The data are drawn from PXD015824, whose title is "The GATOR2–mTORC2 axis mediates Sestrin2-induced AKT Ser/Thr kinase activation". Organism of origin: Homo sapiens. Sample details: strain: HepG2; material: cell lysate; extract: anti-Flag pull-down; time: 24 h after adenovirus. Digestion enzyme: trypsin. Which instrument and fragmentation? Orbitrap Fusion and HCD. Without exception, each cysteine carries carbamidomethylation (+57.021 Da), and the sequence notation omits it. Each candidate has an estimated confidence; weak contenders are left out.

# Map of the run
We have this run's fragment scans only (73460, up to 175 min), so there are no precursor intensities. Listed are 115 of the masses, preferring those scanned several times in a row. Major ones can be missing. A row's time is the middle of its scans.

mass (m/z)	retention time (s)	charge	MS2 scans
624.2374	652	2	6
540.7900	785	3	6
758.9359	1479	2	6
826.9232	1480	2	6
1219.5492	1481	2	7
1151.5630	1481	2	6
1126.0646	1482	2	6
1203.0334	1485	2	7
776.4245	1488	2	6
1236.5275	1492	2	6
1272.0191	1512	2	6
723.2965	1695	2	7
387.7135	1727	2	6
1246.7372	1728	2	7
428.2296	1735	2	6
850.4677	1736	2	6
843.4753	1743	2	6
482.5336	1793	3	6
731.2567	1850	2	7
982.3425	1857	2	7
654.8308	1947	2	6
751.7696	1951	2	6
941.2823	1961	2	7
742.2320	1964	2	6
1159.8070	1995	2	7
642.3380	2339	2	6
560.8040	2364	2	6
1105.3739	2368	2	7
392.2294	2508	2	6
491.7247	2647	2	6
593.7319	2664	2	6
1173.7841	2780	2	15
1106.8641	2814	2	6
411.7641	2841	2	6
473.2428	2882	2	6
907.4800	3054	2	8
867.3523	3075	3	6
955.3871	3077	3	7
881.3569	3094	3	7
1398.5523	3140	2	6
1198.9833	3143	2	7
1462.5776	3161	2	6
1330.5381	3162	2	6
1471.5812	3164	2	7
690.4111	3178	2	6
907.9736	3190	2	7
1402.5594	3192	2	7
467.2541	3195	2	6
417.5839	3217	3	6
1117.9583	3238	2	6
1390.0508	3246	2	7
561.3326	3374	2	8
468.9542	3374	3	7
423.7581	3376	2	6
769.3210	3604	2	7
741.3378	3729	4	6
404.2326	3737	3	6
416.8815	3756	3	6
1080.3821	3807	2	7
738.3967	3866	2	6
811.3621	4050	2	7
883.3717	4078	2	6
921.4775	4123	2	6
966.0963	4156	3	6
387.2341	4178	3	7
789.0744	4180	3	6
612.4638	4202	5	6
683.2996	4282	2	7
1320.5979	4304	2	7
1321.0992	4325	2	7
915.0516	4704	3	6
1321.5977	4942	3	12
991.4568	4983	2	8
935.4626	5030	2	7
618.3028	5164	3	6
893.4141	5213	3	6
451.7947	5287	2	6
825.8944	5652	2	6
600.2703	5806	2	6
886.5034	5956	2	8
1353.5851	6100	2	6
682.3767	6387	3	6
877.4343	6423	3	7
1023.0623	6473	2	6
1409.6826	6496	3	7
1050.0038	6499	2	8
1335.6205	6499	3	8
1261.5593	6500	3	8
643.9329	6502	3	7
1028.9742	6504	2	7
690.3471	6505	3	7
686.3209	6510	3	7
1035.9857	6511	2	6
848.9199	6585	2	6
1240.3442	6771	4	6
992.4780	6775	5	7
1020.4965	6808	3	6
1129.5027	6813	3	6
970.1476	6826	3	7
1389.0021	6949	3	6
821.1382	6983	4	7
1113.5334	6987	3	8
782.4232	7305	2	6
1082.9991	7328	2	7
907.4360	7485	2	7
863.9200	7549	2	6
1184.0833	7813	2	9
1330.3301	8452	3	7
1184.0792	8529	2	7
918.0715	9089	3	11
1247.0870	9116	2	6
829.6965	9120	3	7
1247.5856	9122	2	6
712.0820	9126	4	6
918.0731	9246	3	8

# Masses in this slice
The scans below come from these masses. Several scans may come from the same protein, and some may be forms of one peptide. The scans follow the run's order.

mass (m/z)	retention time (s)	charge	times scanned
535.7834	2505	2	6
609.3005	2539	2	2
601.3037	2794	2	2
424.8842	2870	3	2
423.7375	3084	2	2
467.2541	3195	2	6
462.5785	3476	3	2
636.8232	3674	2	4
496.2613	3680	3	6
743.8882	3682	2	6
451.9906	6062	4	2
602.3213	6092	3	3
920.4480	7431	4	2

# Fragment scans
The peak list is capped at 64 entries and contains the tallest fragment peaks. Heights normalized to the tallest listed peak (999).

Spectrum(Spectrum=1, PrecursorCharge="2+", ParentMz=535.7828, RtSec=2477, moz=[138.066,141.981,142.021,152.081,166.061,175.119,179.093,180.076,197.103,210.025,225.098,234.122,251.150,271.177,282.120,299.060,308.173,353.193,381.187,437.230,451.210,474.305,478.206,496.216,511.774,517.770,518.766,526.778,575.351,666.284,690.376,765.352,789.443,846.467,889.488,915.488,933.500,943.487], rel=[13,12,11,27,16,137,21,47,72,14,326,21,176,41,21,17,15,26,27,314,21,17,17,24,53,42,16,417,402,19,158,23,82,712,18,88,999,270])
Suggested sequence: HSGVDTSVLR
Estimated probability: 0.99
Lower-ranked matches: -
Fragment annotation: 175.119 = y(1), 197.103 = a(2), 225.098 = b(2), 271.177 = y(2)-NH3, 282.120 = b(3), 353.193 = a(4), 381.187 = b(4), 474.305 = y(4), 478.206 = b(5)-H2O, 496.216 = b(5), 526.778 = p-H2O++, 575.351 = y(5), 666.284 = b(7)-H2O, 690.376 = y(6), 765.352 = b(8)-H2O, 789.443 = y(7), 846.467 = y(8), 915.488 = y(9)-H2O, 933.500 = y(9)

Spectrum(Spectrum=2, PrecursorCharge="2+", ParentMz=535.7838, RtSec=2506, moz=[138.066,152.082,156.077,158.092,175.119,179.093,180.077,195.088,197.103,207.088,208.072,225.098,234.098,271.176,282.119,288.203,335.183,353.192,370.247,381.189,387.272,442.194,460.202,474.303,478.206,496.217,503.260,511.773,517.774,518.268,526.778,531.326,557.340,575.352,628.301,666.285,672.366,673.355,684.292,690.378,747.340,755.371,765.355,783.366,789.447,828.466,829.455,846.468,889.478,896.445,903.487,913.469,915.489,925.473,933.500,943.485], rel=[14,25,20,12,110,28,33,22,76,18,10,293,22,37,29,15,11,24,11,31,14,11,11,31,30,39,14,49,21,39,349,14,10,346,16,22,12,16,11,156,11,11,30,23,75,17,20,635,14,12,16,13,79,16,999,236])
Same precursor as scan 1 and at about the same time. The peaks in common include that scan's b(5), y(1), y(4), y(5), y(6), y(7), y(8) and y(9).
Suggested sequence: HSGVDTSVLR
Estimated probability: 0.99
Lower-ranked matches: -
Fragment annotation: 158.092 = y(1)-NH3, 175.119 = y(1), 197.103 = a(2), 207.088 = b(2)-H2O, 225.098 = b(2), 271.176 = y(2)-NH3, 282.119 = b(3), 288.203 = y(2), 353.192 = a(4), 370.247 = y(3)-NH3, 381.189 = b(4), 387.272 = y(3), 474.303 = y(4), 478.206 = b(5)-H2O, 496.217 = b(5), 526.778 = p-H2O++, 557.340 = y(5)-H2O, 575.352 = y(5), 666.285 = b(7)-H2O, 672.366 = y(6)-H2O, 673.355 = y(6)-NH3, 684.292 = b(7), 690.378 = y(6), 755.371 = a(8), 765.355 = b(8)-H2O, 783.366 = b(8), 789.447 = y(7), 846.468 = y(8), 896.445 = b(9), 915.489 = y(9)-H2O, 933.500 = y(9)

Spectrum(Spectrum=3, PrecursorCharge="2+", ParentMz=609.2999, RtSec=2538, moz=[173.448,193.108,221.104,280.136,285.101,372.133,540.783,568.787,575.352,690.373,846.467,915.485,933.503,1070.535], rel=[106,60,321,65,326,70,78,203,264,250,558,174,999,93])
Relative to scan 2, this peptide measures about 147.03 Da heavier. The peaks in common include scan 2's y(5), y(6), y(8) and y(9). Moved by the same mass: scan 2's b(2) to 372.133 (b(3) here).
Suggested sequence: M(ox)HSGVDTSVLR
Estimated probability: 0.80
Lower-ranked matches: MH(ox)SGVDTSVLR (0.05); none of these (0.15)
Fragment annotation, taking the likeliest candidate: 221.104 = b(2)-CH4SO, 285.101 = b(2), 372.133 = b(3), 575.352 = y(5), 690.373 = y(6), 846.467 = y(8), 915.485 = y(9)-H2O, 933.503 = y(9)

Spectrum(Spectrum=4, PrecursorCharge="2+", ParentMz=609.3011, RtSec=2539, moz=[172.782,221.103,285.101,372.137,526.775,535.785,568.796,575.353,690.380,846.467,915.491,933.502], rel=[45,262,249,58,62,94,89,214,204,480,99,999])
Against scan 2, this peptide measures about 147.03 Da heavier. Recurring here: scan 2's y(5), y(6), y(8) and y(9). Shifted by that mass: scan 2's b(2) to 372.137 (b(3) here).
Suggested sequence: M(ox)HSGVDTSVLR
Estimated probability: 0.98
Lower-ranked matches: -
Fragment annotation: 221.103 = b(2)-CH4SO, 285.101 = b(2), 372.137 = b(3), 526.775 = y(10)-H2O++, 535.785 = y(10)++, 575.353 = y(5), 690.380 = y(6), 846.467 = y(8), 915.491 = y(9)-H2O, 933.502 = y(9)

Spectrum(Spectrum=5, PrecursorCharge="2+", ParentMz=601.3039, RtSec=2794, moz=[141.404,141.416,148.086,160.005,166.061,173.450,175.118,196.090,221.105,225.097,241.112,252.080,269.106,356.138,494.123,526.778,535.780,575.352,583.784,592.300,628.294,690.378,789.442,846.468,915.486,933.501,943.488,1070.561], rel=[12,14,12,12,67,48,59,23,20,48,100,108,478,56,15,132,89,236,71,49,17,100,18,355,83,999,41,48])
Against scan 4, this peptide measures about 15.99 Da lighter. Shared peaks include that scan's y(5), y(6), y(8), y(9) and y(10)++. Shifted by that mass: scan 4's b(2) to 269.106, b(3) to 356.138.
Suggested sequence: MHSGVDTSVLR
Estimated probability: 0.99
Lower-ranked matches: -
Fragment annotation: 175.118 = y(1), 225.097 = int(HS), 241.112 = a(2), 269.106 = b(2), 356.138 = b(3), 526.778 = y(10)-H2O++, 535.780 = y(10)++, 575.352 = y(5), 592.300 = p-H2O++, 690.378 = y(6), 789.442 = y(7), 846.468 = y(8), 915.486 = y(9)-H2O, 933.501 = y(9), 1070.561 = y(10)

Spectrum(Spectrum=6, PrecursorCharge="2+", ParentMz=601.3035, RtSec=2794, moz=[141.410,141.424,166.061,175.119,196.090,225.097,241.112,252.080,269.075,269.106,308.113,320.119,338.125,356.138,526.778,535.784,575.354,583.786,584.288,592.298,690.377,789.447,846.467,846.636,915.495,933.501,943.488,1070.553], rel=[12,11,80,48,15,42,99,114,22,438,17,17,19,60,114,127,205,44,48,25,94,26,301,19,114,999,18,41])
Same precursor as scan 5 and at about the same time. The peaks in common include scan 5's y(1), y(5), y(6), y(7), y(8), y(9), y(10) and y(10)++.
Suggested sequence: MHSGVDTSVLR
Estimated probability: 0.99
Lower-ranked matches: -
Fragment annotation: 175.119 = y(1), 225.097 = int(HS), 241.112 = a(2), 269.106 = b(2), 338.125 = b(3)-H2O, 356.138 = b(3), 526.778 = y(10)-H2O++, 535.784 = y(10)++, 575.354 = y(5), 592.298 = p-H2O++, 690.377 = y(6), 789.447 = y(7), 846.467 = y(8), 915.495 = y(9)-H2O, 933.501 = y(9), 1070.553 = y(10)

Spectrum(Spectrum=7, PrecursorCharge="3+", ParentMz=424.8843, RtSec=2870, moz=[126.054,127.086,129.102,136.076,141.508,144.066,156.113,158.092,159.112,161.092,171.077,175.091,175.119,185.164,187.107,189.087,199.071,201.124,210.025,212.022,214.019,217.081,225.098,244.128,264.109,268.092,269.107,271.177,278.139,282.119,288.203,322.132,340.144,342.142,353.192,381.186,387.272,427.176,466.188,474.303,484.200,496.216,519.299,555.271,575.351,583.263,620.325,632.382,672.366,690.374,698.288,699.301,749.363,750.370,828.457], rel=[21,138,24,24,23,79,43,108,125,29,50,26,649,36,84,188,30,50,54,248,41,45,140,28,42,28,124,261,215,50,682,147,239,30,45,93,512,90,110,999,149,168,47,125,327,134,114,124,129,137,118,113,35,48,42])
Compared with scan 5, the neutral mass is about 71.04 Da heavier. The peaks in common include that scan's y(1), y(5) and y(6). Shifted by that mass: that scan's b(2) to 340.144 (b(3) here), b(3) to 427.176 (b(4) here).
Suggested sequence: AMHSGVDTSVLR
Estimated probability: 0.99
Lower-ranked matches: -
Fragment annotation: 158.092 = y(1)-NH3, 159.112 = int(SV-CO), 161.092 = int(TS-CO), 171.077 = int(TS-H2O), 175.091 = a(2), 175.119 = y(1), 187.107 = int(SV), 189.087 = int(TS), 199.071 = int(DT-H2O), 217.081 = int(DT), 225.098 = int(HS), 244.128 = int(SGV), 264.109 = int(HSG-H2O), 269.107 = int(MH), 271.177 = y(2)-NH3, 282.119 = int(HSG), 288.203 = y(2), 322.132 = b(3)-H2O, 340.144 = b(3), 381.186 = int(HSGV), 387.272 = y(3), 427.176 = b(4), 466.188 = b(5)-H2O, 474.303 = y(4), 484.200 = b(5), 555.271 = a(6), 575.351 = y(5), 583.263 = b(6), 672.366 = y(6)-H2O, 690.374 = y(6), 698.288 = b(7), 828.457 = y(8)-H2O

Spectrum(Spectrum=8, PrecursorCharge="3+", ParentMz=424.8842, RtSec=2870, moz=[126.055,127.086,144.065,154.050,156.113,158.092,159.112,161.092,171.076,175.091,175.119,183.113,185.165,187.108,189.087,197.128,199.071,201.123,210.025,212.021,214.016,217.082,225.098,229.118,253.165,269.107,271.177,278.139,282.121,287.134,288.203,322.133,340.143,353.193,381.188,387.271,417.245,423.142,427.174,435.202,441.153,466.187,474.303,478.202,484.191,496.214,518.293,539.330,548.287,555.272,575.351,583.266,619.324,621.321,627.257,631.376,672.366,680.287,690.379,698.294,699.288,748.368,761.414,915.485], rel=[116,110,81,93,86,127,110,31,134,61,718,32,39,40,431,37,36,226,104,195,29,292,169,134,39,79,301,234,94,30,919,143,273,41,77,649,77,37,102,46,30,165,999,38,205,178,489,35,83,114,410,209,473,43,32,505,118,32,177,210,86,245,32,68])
The same precursor as scan 7 and at about the same time. Shared peaks include that scan's b(6), b(7), y(1), y(2), y(3), y(4), y(5) and y(6).
Suggested sequence: AMHSGVDTSVLR
Estimated probability: 0.99
Lower-ranked matches: -
Fragment annotation: 158.092 = y(1)-NH3, 159.112 = int(SV-CO), 161.092 = int(TS-CO), 171.076 = int(TS-H2O), 175.091 = a(2), 175.119 = y(1), 187.108 = int(SV), 189.087 = int(TS), 199.071 = int(DT-H2O), 217.082 = int(DT), 225.098 = int(HS), 269.107 = int(MH), 271.177 = y(2)-NH3, 282.121 = int(HSG), 288.203 = y(2), 322.133 = b(3)-H2O, 340.143 = b(3), 381.188 = int(HSGV), 387.271 = y(3), 427.174 = b(4), 466.187 = b(5)-H2O, 474.303 = y(4), 555.272 = a(6), 575.351 = y(5), 583.266 = b(6), 672.366 = y(6)-H2O, 680.287 = b(7)-H2O, 690.379 = y(6), 698.294 = b(7), 915.485 = y(9)-H2O

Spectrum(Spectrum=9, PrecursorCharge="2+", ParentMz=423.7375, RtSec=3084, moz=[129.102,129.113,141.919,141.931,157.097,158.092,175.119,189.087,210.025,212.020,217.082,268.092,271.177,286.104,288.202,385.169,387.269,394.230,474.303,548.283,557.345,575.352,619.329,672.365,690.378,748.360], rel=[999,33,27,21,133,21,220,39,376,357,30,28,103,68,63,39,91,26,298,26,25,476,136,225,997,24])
Against scan 1, this peptide measures about 224.09 Da lighter. Recurring here: scan 1's y(1), y(4), y(5) and y(6). Shifted by that mass: scan 1's b(4) to 157.097 (b(2) here).
Suggested sequence: GVDTSVLR
Estimated probability: 0.99
Lower-ranked matches: -
Fragment annotation: 129.102 = a(2), 129.113 = imm(R), 157.097 = b(2), 158.092 = y(1)-NH3, 175.119 = y(1), 189.087 = int(TS), 217.082 = int(DT), 271.177 = y(2)-NH3, 288.202 = y(2), 387.269 = y(3), 474.303 = y(4), 557.345 = y(5)-H2O, 575.352 = y(5), 690.378 = y(6)

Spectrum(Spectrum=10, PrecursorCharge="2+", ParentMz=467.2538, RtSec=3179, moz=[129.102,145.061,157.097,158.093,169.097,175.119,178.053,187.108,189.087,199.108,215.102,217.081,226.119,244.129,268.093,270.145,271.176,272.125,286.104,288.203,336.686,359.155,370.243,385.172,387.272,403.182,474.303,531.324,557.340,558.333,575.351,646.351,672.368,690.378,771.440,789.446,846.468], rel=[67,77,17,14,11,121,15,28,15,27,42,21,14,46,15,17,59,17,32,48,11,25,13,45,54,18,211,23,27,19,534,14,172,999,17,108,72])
Compared with scan 9, the neutral mass is about 87.03 Da heavier. Recurring here: scan 9's y(1), y(2), y(3), y(4), y(5) and y(6). Moved by the same mass: scan 9's b(2) to 244.129 (b(3) here).
Suggested sequence: SGVDTSVLR
Estimated probability: 0.99
Lower-ranked matches: -
Fragment annotation: 129.102 = int(GV-CO), 145.061 = b(2), 157.097 = int(GV), 158.093 = y(1)-NH3, 169.097 = int(SV-H2O), 175.119 = y(1), 187.108 = int(SV), 189.087 = int(TS), 215.102 = int(VD), 217.081 = int(DT), 226.119 = b(3)-H2O, 244.129 = b(3), 271.176 = y(2)-NH3, 272.125 = int(GVD), 288.203 = y(2), 336.686 = y(6)-H2O++, 359.155 = b(4), 370.243 = y(3)-NH3, 387.272 = y(3), 403.182 = int(VDTS), 474.303 = y(4), 557.340 = y(5)-H2O, 575.351 = y(5), 672.368 = y(6)-H2O, 690.378 = y(6), 771.440 = y(7)-H2O, 789.446 = y(7), 846.468 = y(8)

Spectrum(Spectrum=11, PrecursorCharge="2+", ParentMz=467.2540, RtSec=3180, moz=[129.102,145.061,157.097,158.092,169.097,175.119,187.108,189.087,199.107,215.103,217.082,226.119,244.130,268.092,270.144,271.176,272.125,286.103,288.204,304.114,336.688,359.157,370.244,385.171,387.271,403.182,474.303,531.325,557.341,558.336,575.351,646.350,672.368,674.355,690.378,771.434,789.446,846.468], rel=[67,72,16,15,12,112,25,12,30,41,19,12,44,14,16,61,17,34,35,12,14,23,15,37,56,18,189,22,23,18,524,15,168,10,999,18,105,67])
Same precursor as scan 10 and at about the same time. The peaks in common include scan 10's y(1), y(2), y(3), y(4), y(5), y(6), y(7) and y(8).
Suggested sequence: SGVDTSVLR
Estimated probability: 0.99
Lower-ranked matches: -
Fragment annotation: 129.102 = int(GV-CO), 145.061 = b(2), 157.097 = int(GV), 158.092 = y(1)-NH3, 169.097 = int(SV-H2O), 175.119 = y(1), 187.108 = int(SV), 189.087 = int(TS), 215.103 = int(VD), 217.082 = int(DT), 226.119 = b(3)-H2O, 244.130 = b(3), 271.176 = y(2)-NH3, 272.125 = int(GVD), 286.103 = int(DTS-H2O), 288.204 = y(2), 304.114 = int(DTS), 336.688 = y(6)-H2O++, 359.157 = b(4), 370.244 = y(3)-NH3, 387.271 = y(3), 403.182 = int(VDTS), 474.303 = y(4), 557.341 = y(5)-H2O, 575.351 = y(5), 672.368 = y(6)-H2O, 690.378 = y(6), 771.434 = y(7)-H2O, 789.446 = y(7), 846.468 = y(8)

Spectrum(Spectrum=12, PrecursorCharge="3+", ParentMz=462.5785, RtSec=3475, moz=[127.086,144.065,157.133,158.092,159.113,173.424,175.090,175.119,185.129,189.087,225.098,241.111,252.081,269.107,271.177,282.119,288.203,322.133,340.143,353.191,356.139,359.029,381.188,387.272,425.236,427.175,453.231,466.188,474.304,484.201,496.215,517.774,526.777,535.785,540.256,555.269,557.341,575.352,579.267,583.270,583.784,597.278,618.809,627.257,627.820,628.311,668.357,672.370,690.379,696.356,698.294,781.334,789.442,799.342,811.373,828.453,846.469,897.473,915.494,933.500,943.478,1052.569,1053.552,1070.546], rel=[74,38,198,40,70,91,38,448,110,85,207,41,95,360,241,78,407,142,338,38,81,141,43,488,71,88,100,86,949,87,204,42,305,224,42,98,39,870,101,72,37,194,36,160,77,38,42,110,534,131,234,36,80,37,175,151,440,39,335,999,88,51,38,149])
Relative to scan 7, this peptide measures about 113.08 Da heavier. The peaks in common include that scan's y(1), y(2), y(3), y(4), y(5) and y(6). Shifted by that mass: scan 7's b(3) to 453.231 (b(4) here), b(4) to 540.256 (b(5) here), b(5) to 597.278 (b(6) here), b(6) to 696.356 (b(7) here), b(7) to 811.373 (b(8) here).
Suggested sequence: IAMHSGVDTSVLR
Estimated probability: 0.99
Lower-ranked matches: -
Fragment annotation: 157.133 = a(2), 158.092 = y(1)-NH3, 175.119 = y(1), 185.129 = b(2), 189.087 = int(TS), 225.098 = int(HS), 241.111 = int(MH-CO), 269.107 = int(MH), 271.177 = y(2)-NH3, 282.119 = int(HSG), 288.203 = y(2), 340.143 = int(AMH), 356.139 = int(MHS), 381.188 = int(HSGV), 387.272 = y(3), 425.236 = a(4), 427.175 = int(AMHS), 453.231 = b(4), 474.304 = y(4), 526.777 = y(10)-H2O++, 535.785 = y(10)++, 540.256 = b(5), 557.341 = y(5)-H2O, 575.352 = y(5), 579.267 = b(6)-H2O, 597.278 = b(6), 627.820 = y(12)-H2O++, 628.311 = y(12)-NH3++, 668.357 = a(7), 672.370 = y(6)-H2O, 690.379 = y(6), 696.356 = b(7), 789.442 = y(7), 811.373 = b(8), 828.453 = y(8)-H2O, 846.469 = y(8), 915.494 = y(9)-H2O, 933.500 = y(9), 1070.546 = y(10)

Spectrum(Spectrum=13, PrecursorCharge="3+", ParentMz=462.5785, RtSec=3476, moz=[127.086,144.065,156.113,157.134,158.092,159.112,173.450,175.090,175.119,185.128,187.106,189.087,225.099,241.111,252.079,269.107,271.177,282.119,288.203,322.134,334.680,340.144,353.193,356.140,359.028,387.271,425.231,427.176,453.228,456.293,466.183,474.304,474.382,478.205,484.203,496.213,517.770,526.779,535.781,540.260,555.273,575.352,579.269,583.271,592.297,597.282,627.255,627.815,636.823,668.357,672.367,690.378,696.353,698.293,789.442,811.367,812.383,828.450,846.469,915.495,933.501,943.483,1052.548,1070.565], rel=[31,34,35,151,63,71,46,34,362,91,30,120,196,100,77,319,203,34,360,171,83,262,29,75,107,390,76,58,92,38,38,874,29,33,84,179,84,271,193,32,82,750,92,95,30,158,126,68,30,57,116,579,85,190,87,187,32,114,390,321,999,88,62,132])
Same precursor as scan 12 and at about the same time. Recurring here: scan 12's y(4), y(5), y(6), y(7), y(8), y(9), y(10) and y(10)++.
Suggested sequence: IAMHSGVDTSVLR
Estimated probability: 0.99
Lower-ranked matches: -
Fragment annotation: 157.134 = a(2), 158.092 = y(1)-NH3, 159.112 = int(SV-CO), 175.119 = y(1), 185.128 = b(2), 187.106 = int(SV), 189.087 = int(TS), 225.099 = int(HS), 241.111 = int(MH-CO), 269.107 = int(MH), 271.177 = y(2)-NH3, 282.119 = int(HSG), 288.203 = y(2), 340.144 = int(AMH), 356.140 = int(MHS), 387.271 = y(3), 425.231 = a(4), 427.176 = int(AMHS), 453.228 = b(4), 456.293 = y(4)-H2O, 474.304 = y(4), 526.779 = y(10)-H2O++, 535.781 = y(10)++, 540.260 = b(5), 575.352 = y(5), 579.269 = b(6)-H2O, 592.297 = y(11)-H2O++, 597.282 = b(6), 627.815 = y(12)-H2O++, 636.823 = y(12)++, 668.357 = a(7), 672.367 = y(6)-H2O, 690.378 = y(6), 696.353 = b(7), 789.442 = y(7), 828.450 = y(8)-H2O, 846.469 = y(8), 915.495 = y(9)-H2O, 933.501 = y(9), 1052.548 = y(10)-H2O, 1070.565 = y(10)

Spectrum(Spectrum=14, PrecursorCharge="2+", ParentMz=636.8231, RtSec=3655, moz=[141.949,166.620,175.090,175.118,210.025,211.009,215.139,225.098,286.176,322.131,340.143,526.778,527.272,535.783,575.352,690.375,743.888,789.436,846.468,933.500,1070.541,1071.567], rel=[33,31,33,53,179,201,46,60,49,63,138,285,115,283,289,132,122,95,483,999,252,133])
Same neutral mass as scan 7, in a different charge state, but 13 min later. Shared peaks include that scan's b(3), y(1), y(5) and y(6).
Suggested sequence: AMHSGVDTSVLR
Estimated probability: 0.99
Lower-ranked matches: -
Fragment annotation: 175.090 = a(2), 175.118 = y(1), 225.098 = int(HS), 322.131 = b(3)-H2O, 340.143 = b(3), 526.778 = y(10)-H2O++, 527.272 = y(10)-NH3++, 535.783 = y(10)++, 575.352 = y(5), 690.375 = y(6), 789.436 = y(7), 846.468 = y(8), 933.500 = y(9), 1070.541 = y(10)

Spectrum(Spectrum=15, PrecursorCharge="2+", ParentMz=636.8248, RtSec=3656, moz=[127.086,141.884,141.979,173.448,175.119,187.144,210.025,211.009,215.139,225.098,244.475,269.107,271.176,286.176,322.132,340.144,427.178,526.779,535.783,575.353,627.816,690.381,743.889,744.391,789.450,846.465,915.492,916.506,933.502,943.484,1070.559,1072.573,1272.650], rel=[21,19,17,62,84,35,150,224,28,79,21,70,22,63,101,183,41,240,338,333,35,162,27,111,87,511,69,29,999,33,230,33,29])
Same precursor as scan 14 and at about the same time. Shared peaks include scan 14's y(1), y(5), y(6), y(7), y(8), y(9), y(10) and y(10)++.
Suggested sequence: AMHSGVDTSVLR
Estimated probability: 0.99
Lower-ranked matches: -
Fragment annotation: 175.119 = y(1), 225.098 = int(HS), 269.107 = int(MH), 271.176 = y(2)-NH3, 322.132 = b(3)-H2O, 340.144 = b(3), 427.178 = b(4), 526.779 = y(10)-H2O++, 535.783 = y(10)++, 575.353 = y(5), 627.816 = p-H2O++, 690.381 = y(6), 789.450 = y(7), 846.465 = y(8), 915.492 = y(9)-H2O, 933.502 = y(9), 1070.559 = y(10)

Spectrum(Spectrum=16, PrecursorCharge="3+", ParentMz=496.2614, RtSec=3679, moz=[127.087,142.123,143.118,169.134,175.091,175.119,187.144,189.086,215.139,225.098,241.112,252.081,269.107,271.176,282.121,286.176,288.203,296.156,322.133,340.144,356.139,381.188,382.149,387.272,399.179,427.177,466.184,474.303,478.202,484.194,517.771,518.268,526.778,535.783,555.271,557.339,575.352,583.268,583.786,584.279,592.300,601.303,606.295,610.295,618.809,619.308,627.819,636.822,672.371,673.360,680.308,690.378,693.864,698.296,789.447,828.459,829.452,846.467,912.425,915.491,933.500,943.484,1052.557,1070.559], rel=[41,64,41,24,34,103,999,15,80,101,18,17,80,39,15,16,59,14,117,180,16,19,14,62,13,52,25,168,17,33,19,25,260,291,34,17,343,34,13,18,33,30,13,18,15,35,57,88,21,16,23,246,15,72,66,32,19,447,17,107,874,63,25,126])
Compared with scan 12, the neutral mass is about 101.05 Da heavier. Shared peaks include that scan's y(4), y(5), y(6), y(7), y(8), y(9), y(10) and y(10)++. Shifted by that mass: that scan's b(2) to 286.176 (b(3) here), b(8) to 912.425 (b(9) here).
Suggested sequence: TIAMHSGVDTSVLR
Estimated probability: 0.99
Lower-ranked matches: -
Fragment annotation: 175.119 = y(1), 187.144 = a(2), 189.086 = int(TS), 215.139 = b(2), 225.098 = int(HS), 241.112 = int(MH-CO), 269.107 = int(MH), 271.176 = y(2)-NH3, 282.121 = int(HSG), 286.176 = b(3), 288.203 = y(2), 340.144 = int(AMH), 356.139 = int(MHS), 381.188 = int(HSGV), 387.272 = y(3), 427.177 = int(AMHS), 474.303 = y(4), 526.778 = y(10)-H2O++, 535.783 = y(10)++, 557.339 = y(5)-H2O, 575.352 = y(5), 592.300 = y(11)-H2O++, 601.303 = y(11)++, 627.819 = y(12)-H2O++, 636.822 = y(12)++, 672.371 = y(6)-H2O, 690.378 = y(6), 789.447 = y(7), 828.459 = y(8)-H2O, 846.467 = y(8), 912.425 = b(9), 915.491 = y(9)-H2O, 933.500 = y(9), 1052.557 = y(10)-H2O, 1070.559 = y(10)

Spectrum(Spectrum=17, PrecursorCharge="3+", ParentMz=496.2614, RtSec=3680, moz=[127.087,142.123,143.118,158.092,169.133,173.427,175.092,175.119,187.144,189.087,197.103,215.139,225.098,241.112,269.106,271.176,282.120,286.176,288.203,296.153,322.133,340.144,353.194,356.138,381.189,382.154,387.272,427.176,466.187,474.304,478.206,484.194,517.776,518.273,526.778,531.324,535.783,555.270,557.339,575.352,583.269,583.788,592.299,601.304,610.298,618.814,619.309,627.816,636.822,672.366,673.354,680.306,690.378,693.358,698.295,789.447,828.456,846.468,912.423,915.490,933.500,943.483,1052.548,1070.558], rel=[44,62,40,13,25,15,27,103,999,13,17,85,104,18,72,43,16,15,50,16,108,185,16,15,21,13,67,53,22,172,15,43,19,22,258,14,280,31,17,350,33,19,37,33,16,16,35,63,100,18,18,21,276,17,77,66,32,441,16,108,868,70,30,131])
Same precursor as scan 16 and at about the same time. The peaks in common include scan 16's y(6), y(7), y(8), y(9), y(10), y(10)++, y(11)++ and y(12)++.
Suggested sequence: TIAMHSGVDTSVLR
Estimated probability: 0.99
Lower-ranked matches: -
Fragment annotation: 158.092 = y(1)-NH3, 175.119 = y(1), 187.144 = a(2), 189.087 = int(TS), 197.103 = int(HS-CO), 215.139 = b(2), 225.098 = int(HS), 241.112 = int(MH-CO), 269.106 = int(MH), 271.176 = y(2)-NH3, 282.120 = int(HSG), 286.176 = b(3), 288.203 = y(2), 340.144 = int(AMH), 356.138 = int(MHS), 381.189 = int(HSGV), 387.272 = y(3), 427.176 = int(AMHS), 474.304 = y(4), 526.778 = y(10)-H2O++, 535.783 = y(10)++, 557.339 = y(5)-H2O, 575.352 = y(5), 592.299 = y(11)-H2O++, 601.304 = y(11)++, 627.816 = y(12)-H2O++, 636.822 = y(12)++, 672.366 = y(6)-H2O, 673.354 = y(6)-NH3, 690.378 = y(6), 693.358 = y(13)++, 789.447 = y(7), 828.456 = y(8)-H2O, 846.468 = y(8), 912.423 = b(9), 915.490 = y(9)-H2O, 933.500 = y(9), 1052.548 = y(10)-H2O, 1070.558 = y(10)

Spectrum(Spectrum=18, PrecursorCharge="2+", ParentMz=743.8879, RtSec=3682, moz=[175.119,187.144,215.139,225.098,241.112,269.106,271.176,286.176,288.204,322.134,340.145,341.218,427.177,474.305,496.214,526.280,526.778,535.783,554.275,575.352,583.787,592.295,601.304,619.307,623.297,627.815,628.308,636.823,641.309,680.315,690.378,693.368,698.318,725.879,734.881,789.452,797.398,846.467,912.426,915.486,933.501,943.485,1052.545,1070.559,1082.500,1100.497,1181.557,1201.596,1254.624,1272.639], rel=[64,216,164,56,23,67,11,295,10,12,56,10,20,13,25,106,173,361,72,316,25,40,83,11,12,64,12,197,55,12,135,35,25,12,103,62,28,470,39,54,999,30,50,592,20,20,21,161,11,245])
Same neutral mass as scan 16, at another charge and at about the same time. Recurring here: scan 16's y(6), y(7), y(8), y(9), y(10), y(10)++, y(11)++ and y(12)++.
Suggested sequence: TIAMHSGVDTSVLR
Estimated probability: 0.99
Lower-ranked matches: -
Fragment annotation: 175.119 = y(1), 187.144 = a(2), 215.139 = b(2), 225.098 = int(HS), 241.112 = int(MH-CO), 269.106 = int(MH), 271.176 = y(2)-NH3, 286.176 = b(3), 288.204 = y(2), 340.145 = int(AMH), 427.177 = int(AMHS), 474.305 = y(4), 526.280 = a(5), 526.778 = y(10)-H2O++, 535.783 = y(10)++, 554.275 = b(5), 575.352 = y(5), 592.295 = y(11)-H2O++, 601.304 = y(11)++, 623.297 = b(6)-H2O, 627.815 = y(12)-H2O++, 628.308 = y(12)-NH3++, 636.823 = y(12)++, 641.309 = b(6), 680.315 = b(7)-H2O, 690.378 = y(6), 693.368 = y(13)++, 734.881 = p-H2O++, 789.452 = y(7), 797.398 = b(8), 846.467 = y(8), 912.426 = b(9), 915.486 = y(9)-H2O, 933.501 = y(9), 1052.545 = y(10)-H2O, 1070.559 = y(10), 1082.500 = b(11)-H2O, 1100.497 = b(11), 1181.557 = b(12)-H2O, 1201.596 = y(11), 1254.624 = y(12)-H2O, 1272.639 = y(12)

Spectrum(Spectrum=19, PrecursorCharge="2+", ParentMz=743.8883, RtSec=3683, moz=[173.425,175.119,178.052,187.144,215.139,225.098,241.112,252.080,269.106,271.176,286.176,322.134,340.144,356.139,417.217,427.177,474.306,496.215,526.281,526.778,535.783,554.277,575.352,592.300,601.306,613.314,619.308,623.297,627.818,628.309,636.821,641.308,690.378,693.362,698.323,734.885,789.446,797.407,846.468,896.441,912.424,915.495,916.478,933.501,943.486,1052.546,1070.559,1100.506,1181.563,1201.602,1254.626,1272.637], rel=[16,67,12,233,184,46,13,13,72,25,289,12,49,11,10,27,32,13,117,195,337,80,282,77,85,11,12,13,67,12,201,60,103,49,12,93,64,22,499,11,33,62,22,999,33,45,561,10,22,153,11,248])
The same neutral mass as scan 16, in a different charge state and at about the same time. The peaks in common include scan 16's y(6), y(7), y(8), y(9), y(10), y(10)++, y(11)++ and y(12)++.
Suggested sequence: TIAMHSGVDTSVLR
Estimated probability: 0.99
Lower-ranked matches: -
Fragment annotation: 175.119 = y(1), 187.144 = a(2), 215.139 = b(2), 225.098 = int(HS), 241.112 = int(MH-CO), 269.106 = int(MH), 271.176 = y(2)-NH3, 286.176 = b(3), 340.144 = int(AMH), 356.139 = int(MHS), 417.217 = b(4), 427.177 = int(AMHS), 474.306 = y(4), 526.281 = a(5), 526.778 = y(10)-H2O++, 535.783 = y(10)++, 554.277 = b(5), 575.352 = y(5), 592.300 = y(11)-H2O++, 601.306 = y(11)++, 613.314 = a(6), 623.297 = b(6)-H2O, 627.818 = y(12)-H2O++, 628.309 = y(12)-NH3++, 636.821 = y(12)++, 641.308 = b(6), 690.378 = y(6), 693.362 = y(13)++, 698.323 = b(7), 734.885 = p-H2O++, 789.446 = y(7), 846.468 = y(8), 912.424 = b(9), 915.495 = y(9)-H2O, 916.478 = y(9)-NH3, 933.501 = y(9), 1052.546 = y(10)-H2O, 1070.559 = y(10), 1100.506 = b(11), 1181.563 = b(12)-H2O, 1201.602 = y(11), 1254.626 = y(12)-H2O, 1272.637 = y(12)

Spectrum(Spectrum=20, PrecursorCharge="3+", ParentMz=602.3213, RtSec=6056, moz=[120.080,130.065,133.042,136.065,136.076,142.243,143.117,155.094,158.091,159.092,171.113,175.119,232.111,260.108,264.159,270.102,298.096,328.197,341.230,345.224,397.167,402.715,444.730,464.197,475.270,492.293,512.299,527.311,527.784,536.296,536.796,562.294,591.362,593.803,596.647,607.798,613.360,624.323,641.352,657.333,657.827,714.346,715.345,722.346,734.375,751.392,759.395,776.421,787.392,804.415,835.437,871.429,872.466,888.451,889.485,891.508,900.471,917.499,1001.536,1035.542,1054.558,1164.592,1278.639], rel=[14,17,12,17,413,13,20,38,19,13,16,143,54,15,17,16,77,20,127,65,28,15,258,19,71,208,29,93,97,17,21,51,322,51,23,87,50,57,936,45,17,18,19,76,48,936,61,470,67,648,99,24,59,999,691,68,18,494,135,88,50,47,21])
Suggested sequence: RAIWNYIHCVFGIR
Estimated probability: 0.99
Lower-ranked matches: -
Fragment annotation: 120.080 = imm(F), 133.042 = imm(C(cam)), 136.076 = imm(Y), 143.117 = int(GI-CO), 158.091 = y(1)-NH3, 159.092 = imm(W), 171.113 = int(GI), 175.119 = y(1), 232.111 = int(CV-CO), 260.108 = int(CV), 264.159 = b(4)++, 270.102 = int(HC-CO), 298.096 = int(HC), 328.197 = y(3)-NH3, 341.230 = b(3), 345.224 = y(3), 397.167 = int(HCV), 402.715 = b(6)++, 444.730 = y(7)++, 464.197 = int(CVFG), 475.270 = y(4)-NH3, 492.293 = y(4), 527.311 = b(4), 527.784 = b(8)++, 591.362 = y(5), 596.647 = p-NH3+++, 607.798 = b(9)++, 613.360 = a(5), 624.323 = b(5)-NH3, 641.352 = b(5), 657.333 = b(10)++, 722.346 = b(11)-NH3++, 751.392 = y(6), 776.421 = a(6), 787.392 = b(6)-NH3, 804.415 = b(6), 871.429 = y(7)-NH3, 888.451 = y(7), 900.471 = b(7)-NH3, 917.499 = b(7), 1001.536 = y(8), 1054.558 = b(8), 1164.592 = y(9), 1278.639 = y(10)

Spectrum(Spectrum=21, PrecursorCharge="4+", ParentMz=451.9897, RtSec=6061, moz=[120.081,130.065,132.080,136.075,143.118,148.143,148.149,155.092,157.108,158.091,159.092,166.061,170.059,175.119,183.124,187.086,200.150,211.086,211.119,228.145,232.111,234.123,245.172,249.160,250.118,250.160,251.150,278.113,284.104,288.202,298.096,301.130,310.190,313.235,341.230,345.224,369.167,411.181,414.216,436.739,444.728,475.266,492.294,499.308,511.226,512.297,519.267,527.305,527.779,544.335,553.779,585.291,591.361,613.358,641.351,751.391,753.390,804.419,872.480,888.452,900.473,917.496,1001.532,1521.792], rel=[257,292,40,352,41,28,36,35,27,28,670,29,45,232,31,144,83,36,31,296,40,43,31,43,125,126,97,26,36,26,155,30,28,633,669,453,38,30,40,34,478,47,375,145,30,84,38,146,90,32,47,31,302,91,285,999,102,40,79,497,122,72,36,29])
Same neutral mass as scan 20, in a different charge state and at about the same time. Recurring here: that scan's y(1), y(3), y(4), y(5), y(6), y(7), y(7)++ and y(8).
Suggested sequence: RAIWNYIHCVFGIR
Estimated probability: 0.99
Lower-ranked matches: -
Fragment annotation: 120.081 = imm(F), 136.075 = imm(Y), 157.108 = y(1)-H2O, 158.091 = y(1)-NH3, 159.092 = imm(W), 175.119 = y(1), 200.150 = a(2), 211.119 = b(2)-NH3, 228.145 = b(2), 250.118 = int(NY-CO), 251.150 = int(IH), 278.113 = int(NY), 288.202 = y(2), 298.096 = int(HC), 301.130 = int(WN), 313.235 = a(3), 341.230 = b(3), 345.224 = y(3), 411.181 = int(IHC), 414.216 = int(IWN), 444.728 = y(7)++, 475.266 = y(4)-NH3, 492.294 = y(4), 519.267 = b(8)-NH3++, 527.305 = b(4), 527.779 = b(8)++, 591.361 = y(5), 613.358 = a(5), 641.351 = b(5), 751.391 = y(6), 804.419 = b(6), 888.452 = y(7), 900.473 = b(7)-NH3, 917.496 = b(7), 1001.532 = y(8)

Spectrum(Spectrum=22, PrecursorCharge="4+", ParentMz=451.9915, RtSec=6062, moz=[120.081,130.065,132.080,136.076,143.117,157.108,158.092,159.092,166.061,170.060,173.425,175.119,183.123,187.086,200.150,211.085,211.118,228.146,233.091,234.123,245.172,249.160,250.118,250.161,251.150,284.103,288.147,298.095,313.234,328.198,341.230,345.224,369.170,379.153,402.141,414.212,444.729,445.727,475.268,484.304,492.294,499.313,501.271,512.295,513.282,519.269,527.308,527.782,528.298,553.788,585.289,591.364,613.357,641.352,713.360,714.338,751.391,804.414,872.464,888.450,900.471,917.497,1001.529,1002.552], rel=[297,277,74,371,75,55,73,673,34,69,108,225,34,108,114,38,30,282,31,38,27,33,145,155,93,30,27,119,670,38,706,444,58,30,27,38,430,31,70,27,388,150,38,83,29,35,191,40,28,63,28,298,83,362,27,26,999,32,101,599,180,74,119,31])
The same neutral mass as scan 20, at another charge and at about the same time. Shared peaks include scan 20's y(1), y(3), y(4), y(5), y(6), y(7), y(7)++ and y(8).
Suggested sequence: RAIWNYIHCVFGIR
Estimated probability: 0.99
Lower-ranked matches: -
Fragment annotation: 120.081 = imm(F), 136.076 = imm(Y), 157.108 = y(1)-H2O, 158.092 = y(1)-NH3, 159.092 = imm(W), 175.119 = y(1), 200.150 = a(2), 211.118 = b(2)-NH3, 228.146 = b(2), 251.150 = int(IH), 298.095 = int(HC), 313.234 = a(3), 328.198 = y(3)-NH3, 341.230 = b(3), 345.224 = y(3), 414.212 = int(IWN), 444.729 = y(7)++, 475.268 = y(4)-NH3, 492.294 = y(4), 499.313 = a(4), 501.271 = y(8)++, 519.269 = b(8)-NH3++, 527.308 = b(4), 527.782 = b(8)++, 591.364 = y(5), 613.357 = a(5), 641.352 = b(5), 751.391 = y(6), 804.414 = b(6), 888.450 = y(7), 900.471 = b(7)-NH3, 917.497 = b(7), 1001.529 = y(8)

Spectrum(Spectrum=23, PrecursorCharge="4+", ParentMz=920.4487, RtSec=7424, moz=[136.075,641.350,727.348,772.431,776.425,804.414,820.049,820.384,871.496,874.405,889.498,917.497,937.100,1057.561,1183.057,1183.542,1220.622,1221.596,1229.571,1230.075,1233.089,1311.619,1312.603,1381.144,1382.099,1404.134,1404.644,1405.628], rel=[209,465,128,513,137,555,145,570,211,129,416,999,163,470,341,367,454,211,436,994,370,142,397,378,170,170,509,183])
Suggested sequence: RAIWNYIHCVFGIRYDDYDYGEVNQLLER as its M+1 isotope
Estimated probability: 0.90
Lower-ranked matches: -
Fragment annotation: 136.075 = imm(Y), 641.350 = b(5), 727.348 = b(17)+++, 772.431 = y(6), 804.414 = b(6), 820.049 = b(19)+++, 820.384 = b(19)+++ 13C, 871.496 = y(7), 874.405 = b(20)+++, 889.498 = a(7), 917.497 = b(7), 1057.561 = y(9), 1183.057 = y(19)++, 1220.622 = y(10), 1229.571 = b(19)++, 1230.075 = b(19)++ 13C, 1312.603 = y(21)++, 1381.144 = y(22)++, 1404.134 = b(22)++, 1404.644 = b(22)++ 13C

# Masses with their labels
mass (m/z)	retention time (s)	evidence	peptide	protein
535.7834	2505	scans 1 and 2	HSGVDTSVLR	SESN2
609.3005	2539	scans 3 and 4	M(ox)HSGVDTSVLR	SESN2
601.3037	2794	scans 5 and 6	MHSGVDTSVLR	SESN2
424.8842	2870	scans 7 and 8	AMHSGVDTSVLR	SESN2
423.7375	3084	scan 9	GVDTSVLR	SESN2
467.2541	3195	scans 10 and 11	SGVDTSVLR	SESN2
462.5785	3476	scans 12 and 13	IAMHSGVDTSVLR	SESN2
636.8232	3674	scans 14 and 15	AMHSGVDTSVLR	SESN2
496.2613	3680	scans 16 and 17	TIAMHSGVDTSVLR	SESN2
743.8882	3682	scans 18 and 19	TIAMHSGVDTSVLR	SESN2
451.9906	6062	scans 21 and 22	RAIWNYIHCVFGIR	SESN2
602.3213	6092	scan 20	RAIWNYIHCVFGIR	SESN2
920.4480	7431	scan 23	RAIWNYIHCVFGIRYDDYDYGEVNQLLER as its M+1 isotope	SESN2

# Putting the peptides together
- Scans 1, 2, 3, 4, 5, 6, 7, 8, 9, 10, 11, 12, 13, 14, 15, 16, 17, 18, 19, 20, 21, 22 and 23: 9 peptides of Sestrin-2 (SESN2, P58004). These scans cover residues 377-419 of its 480 residues.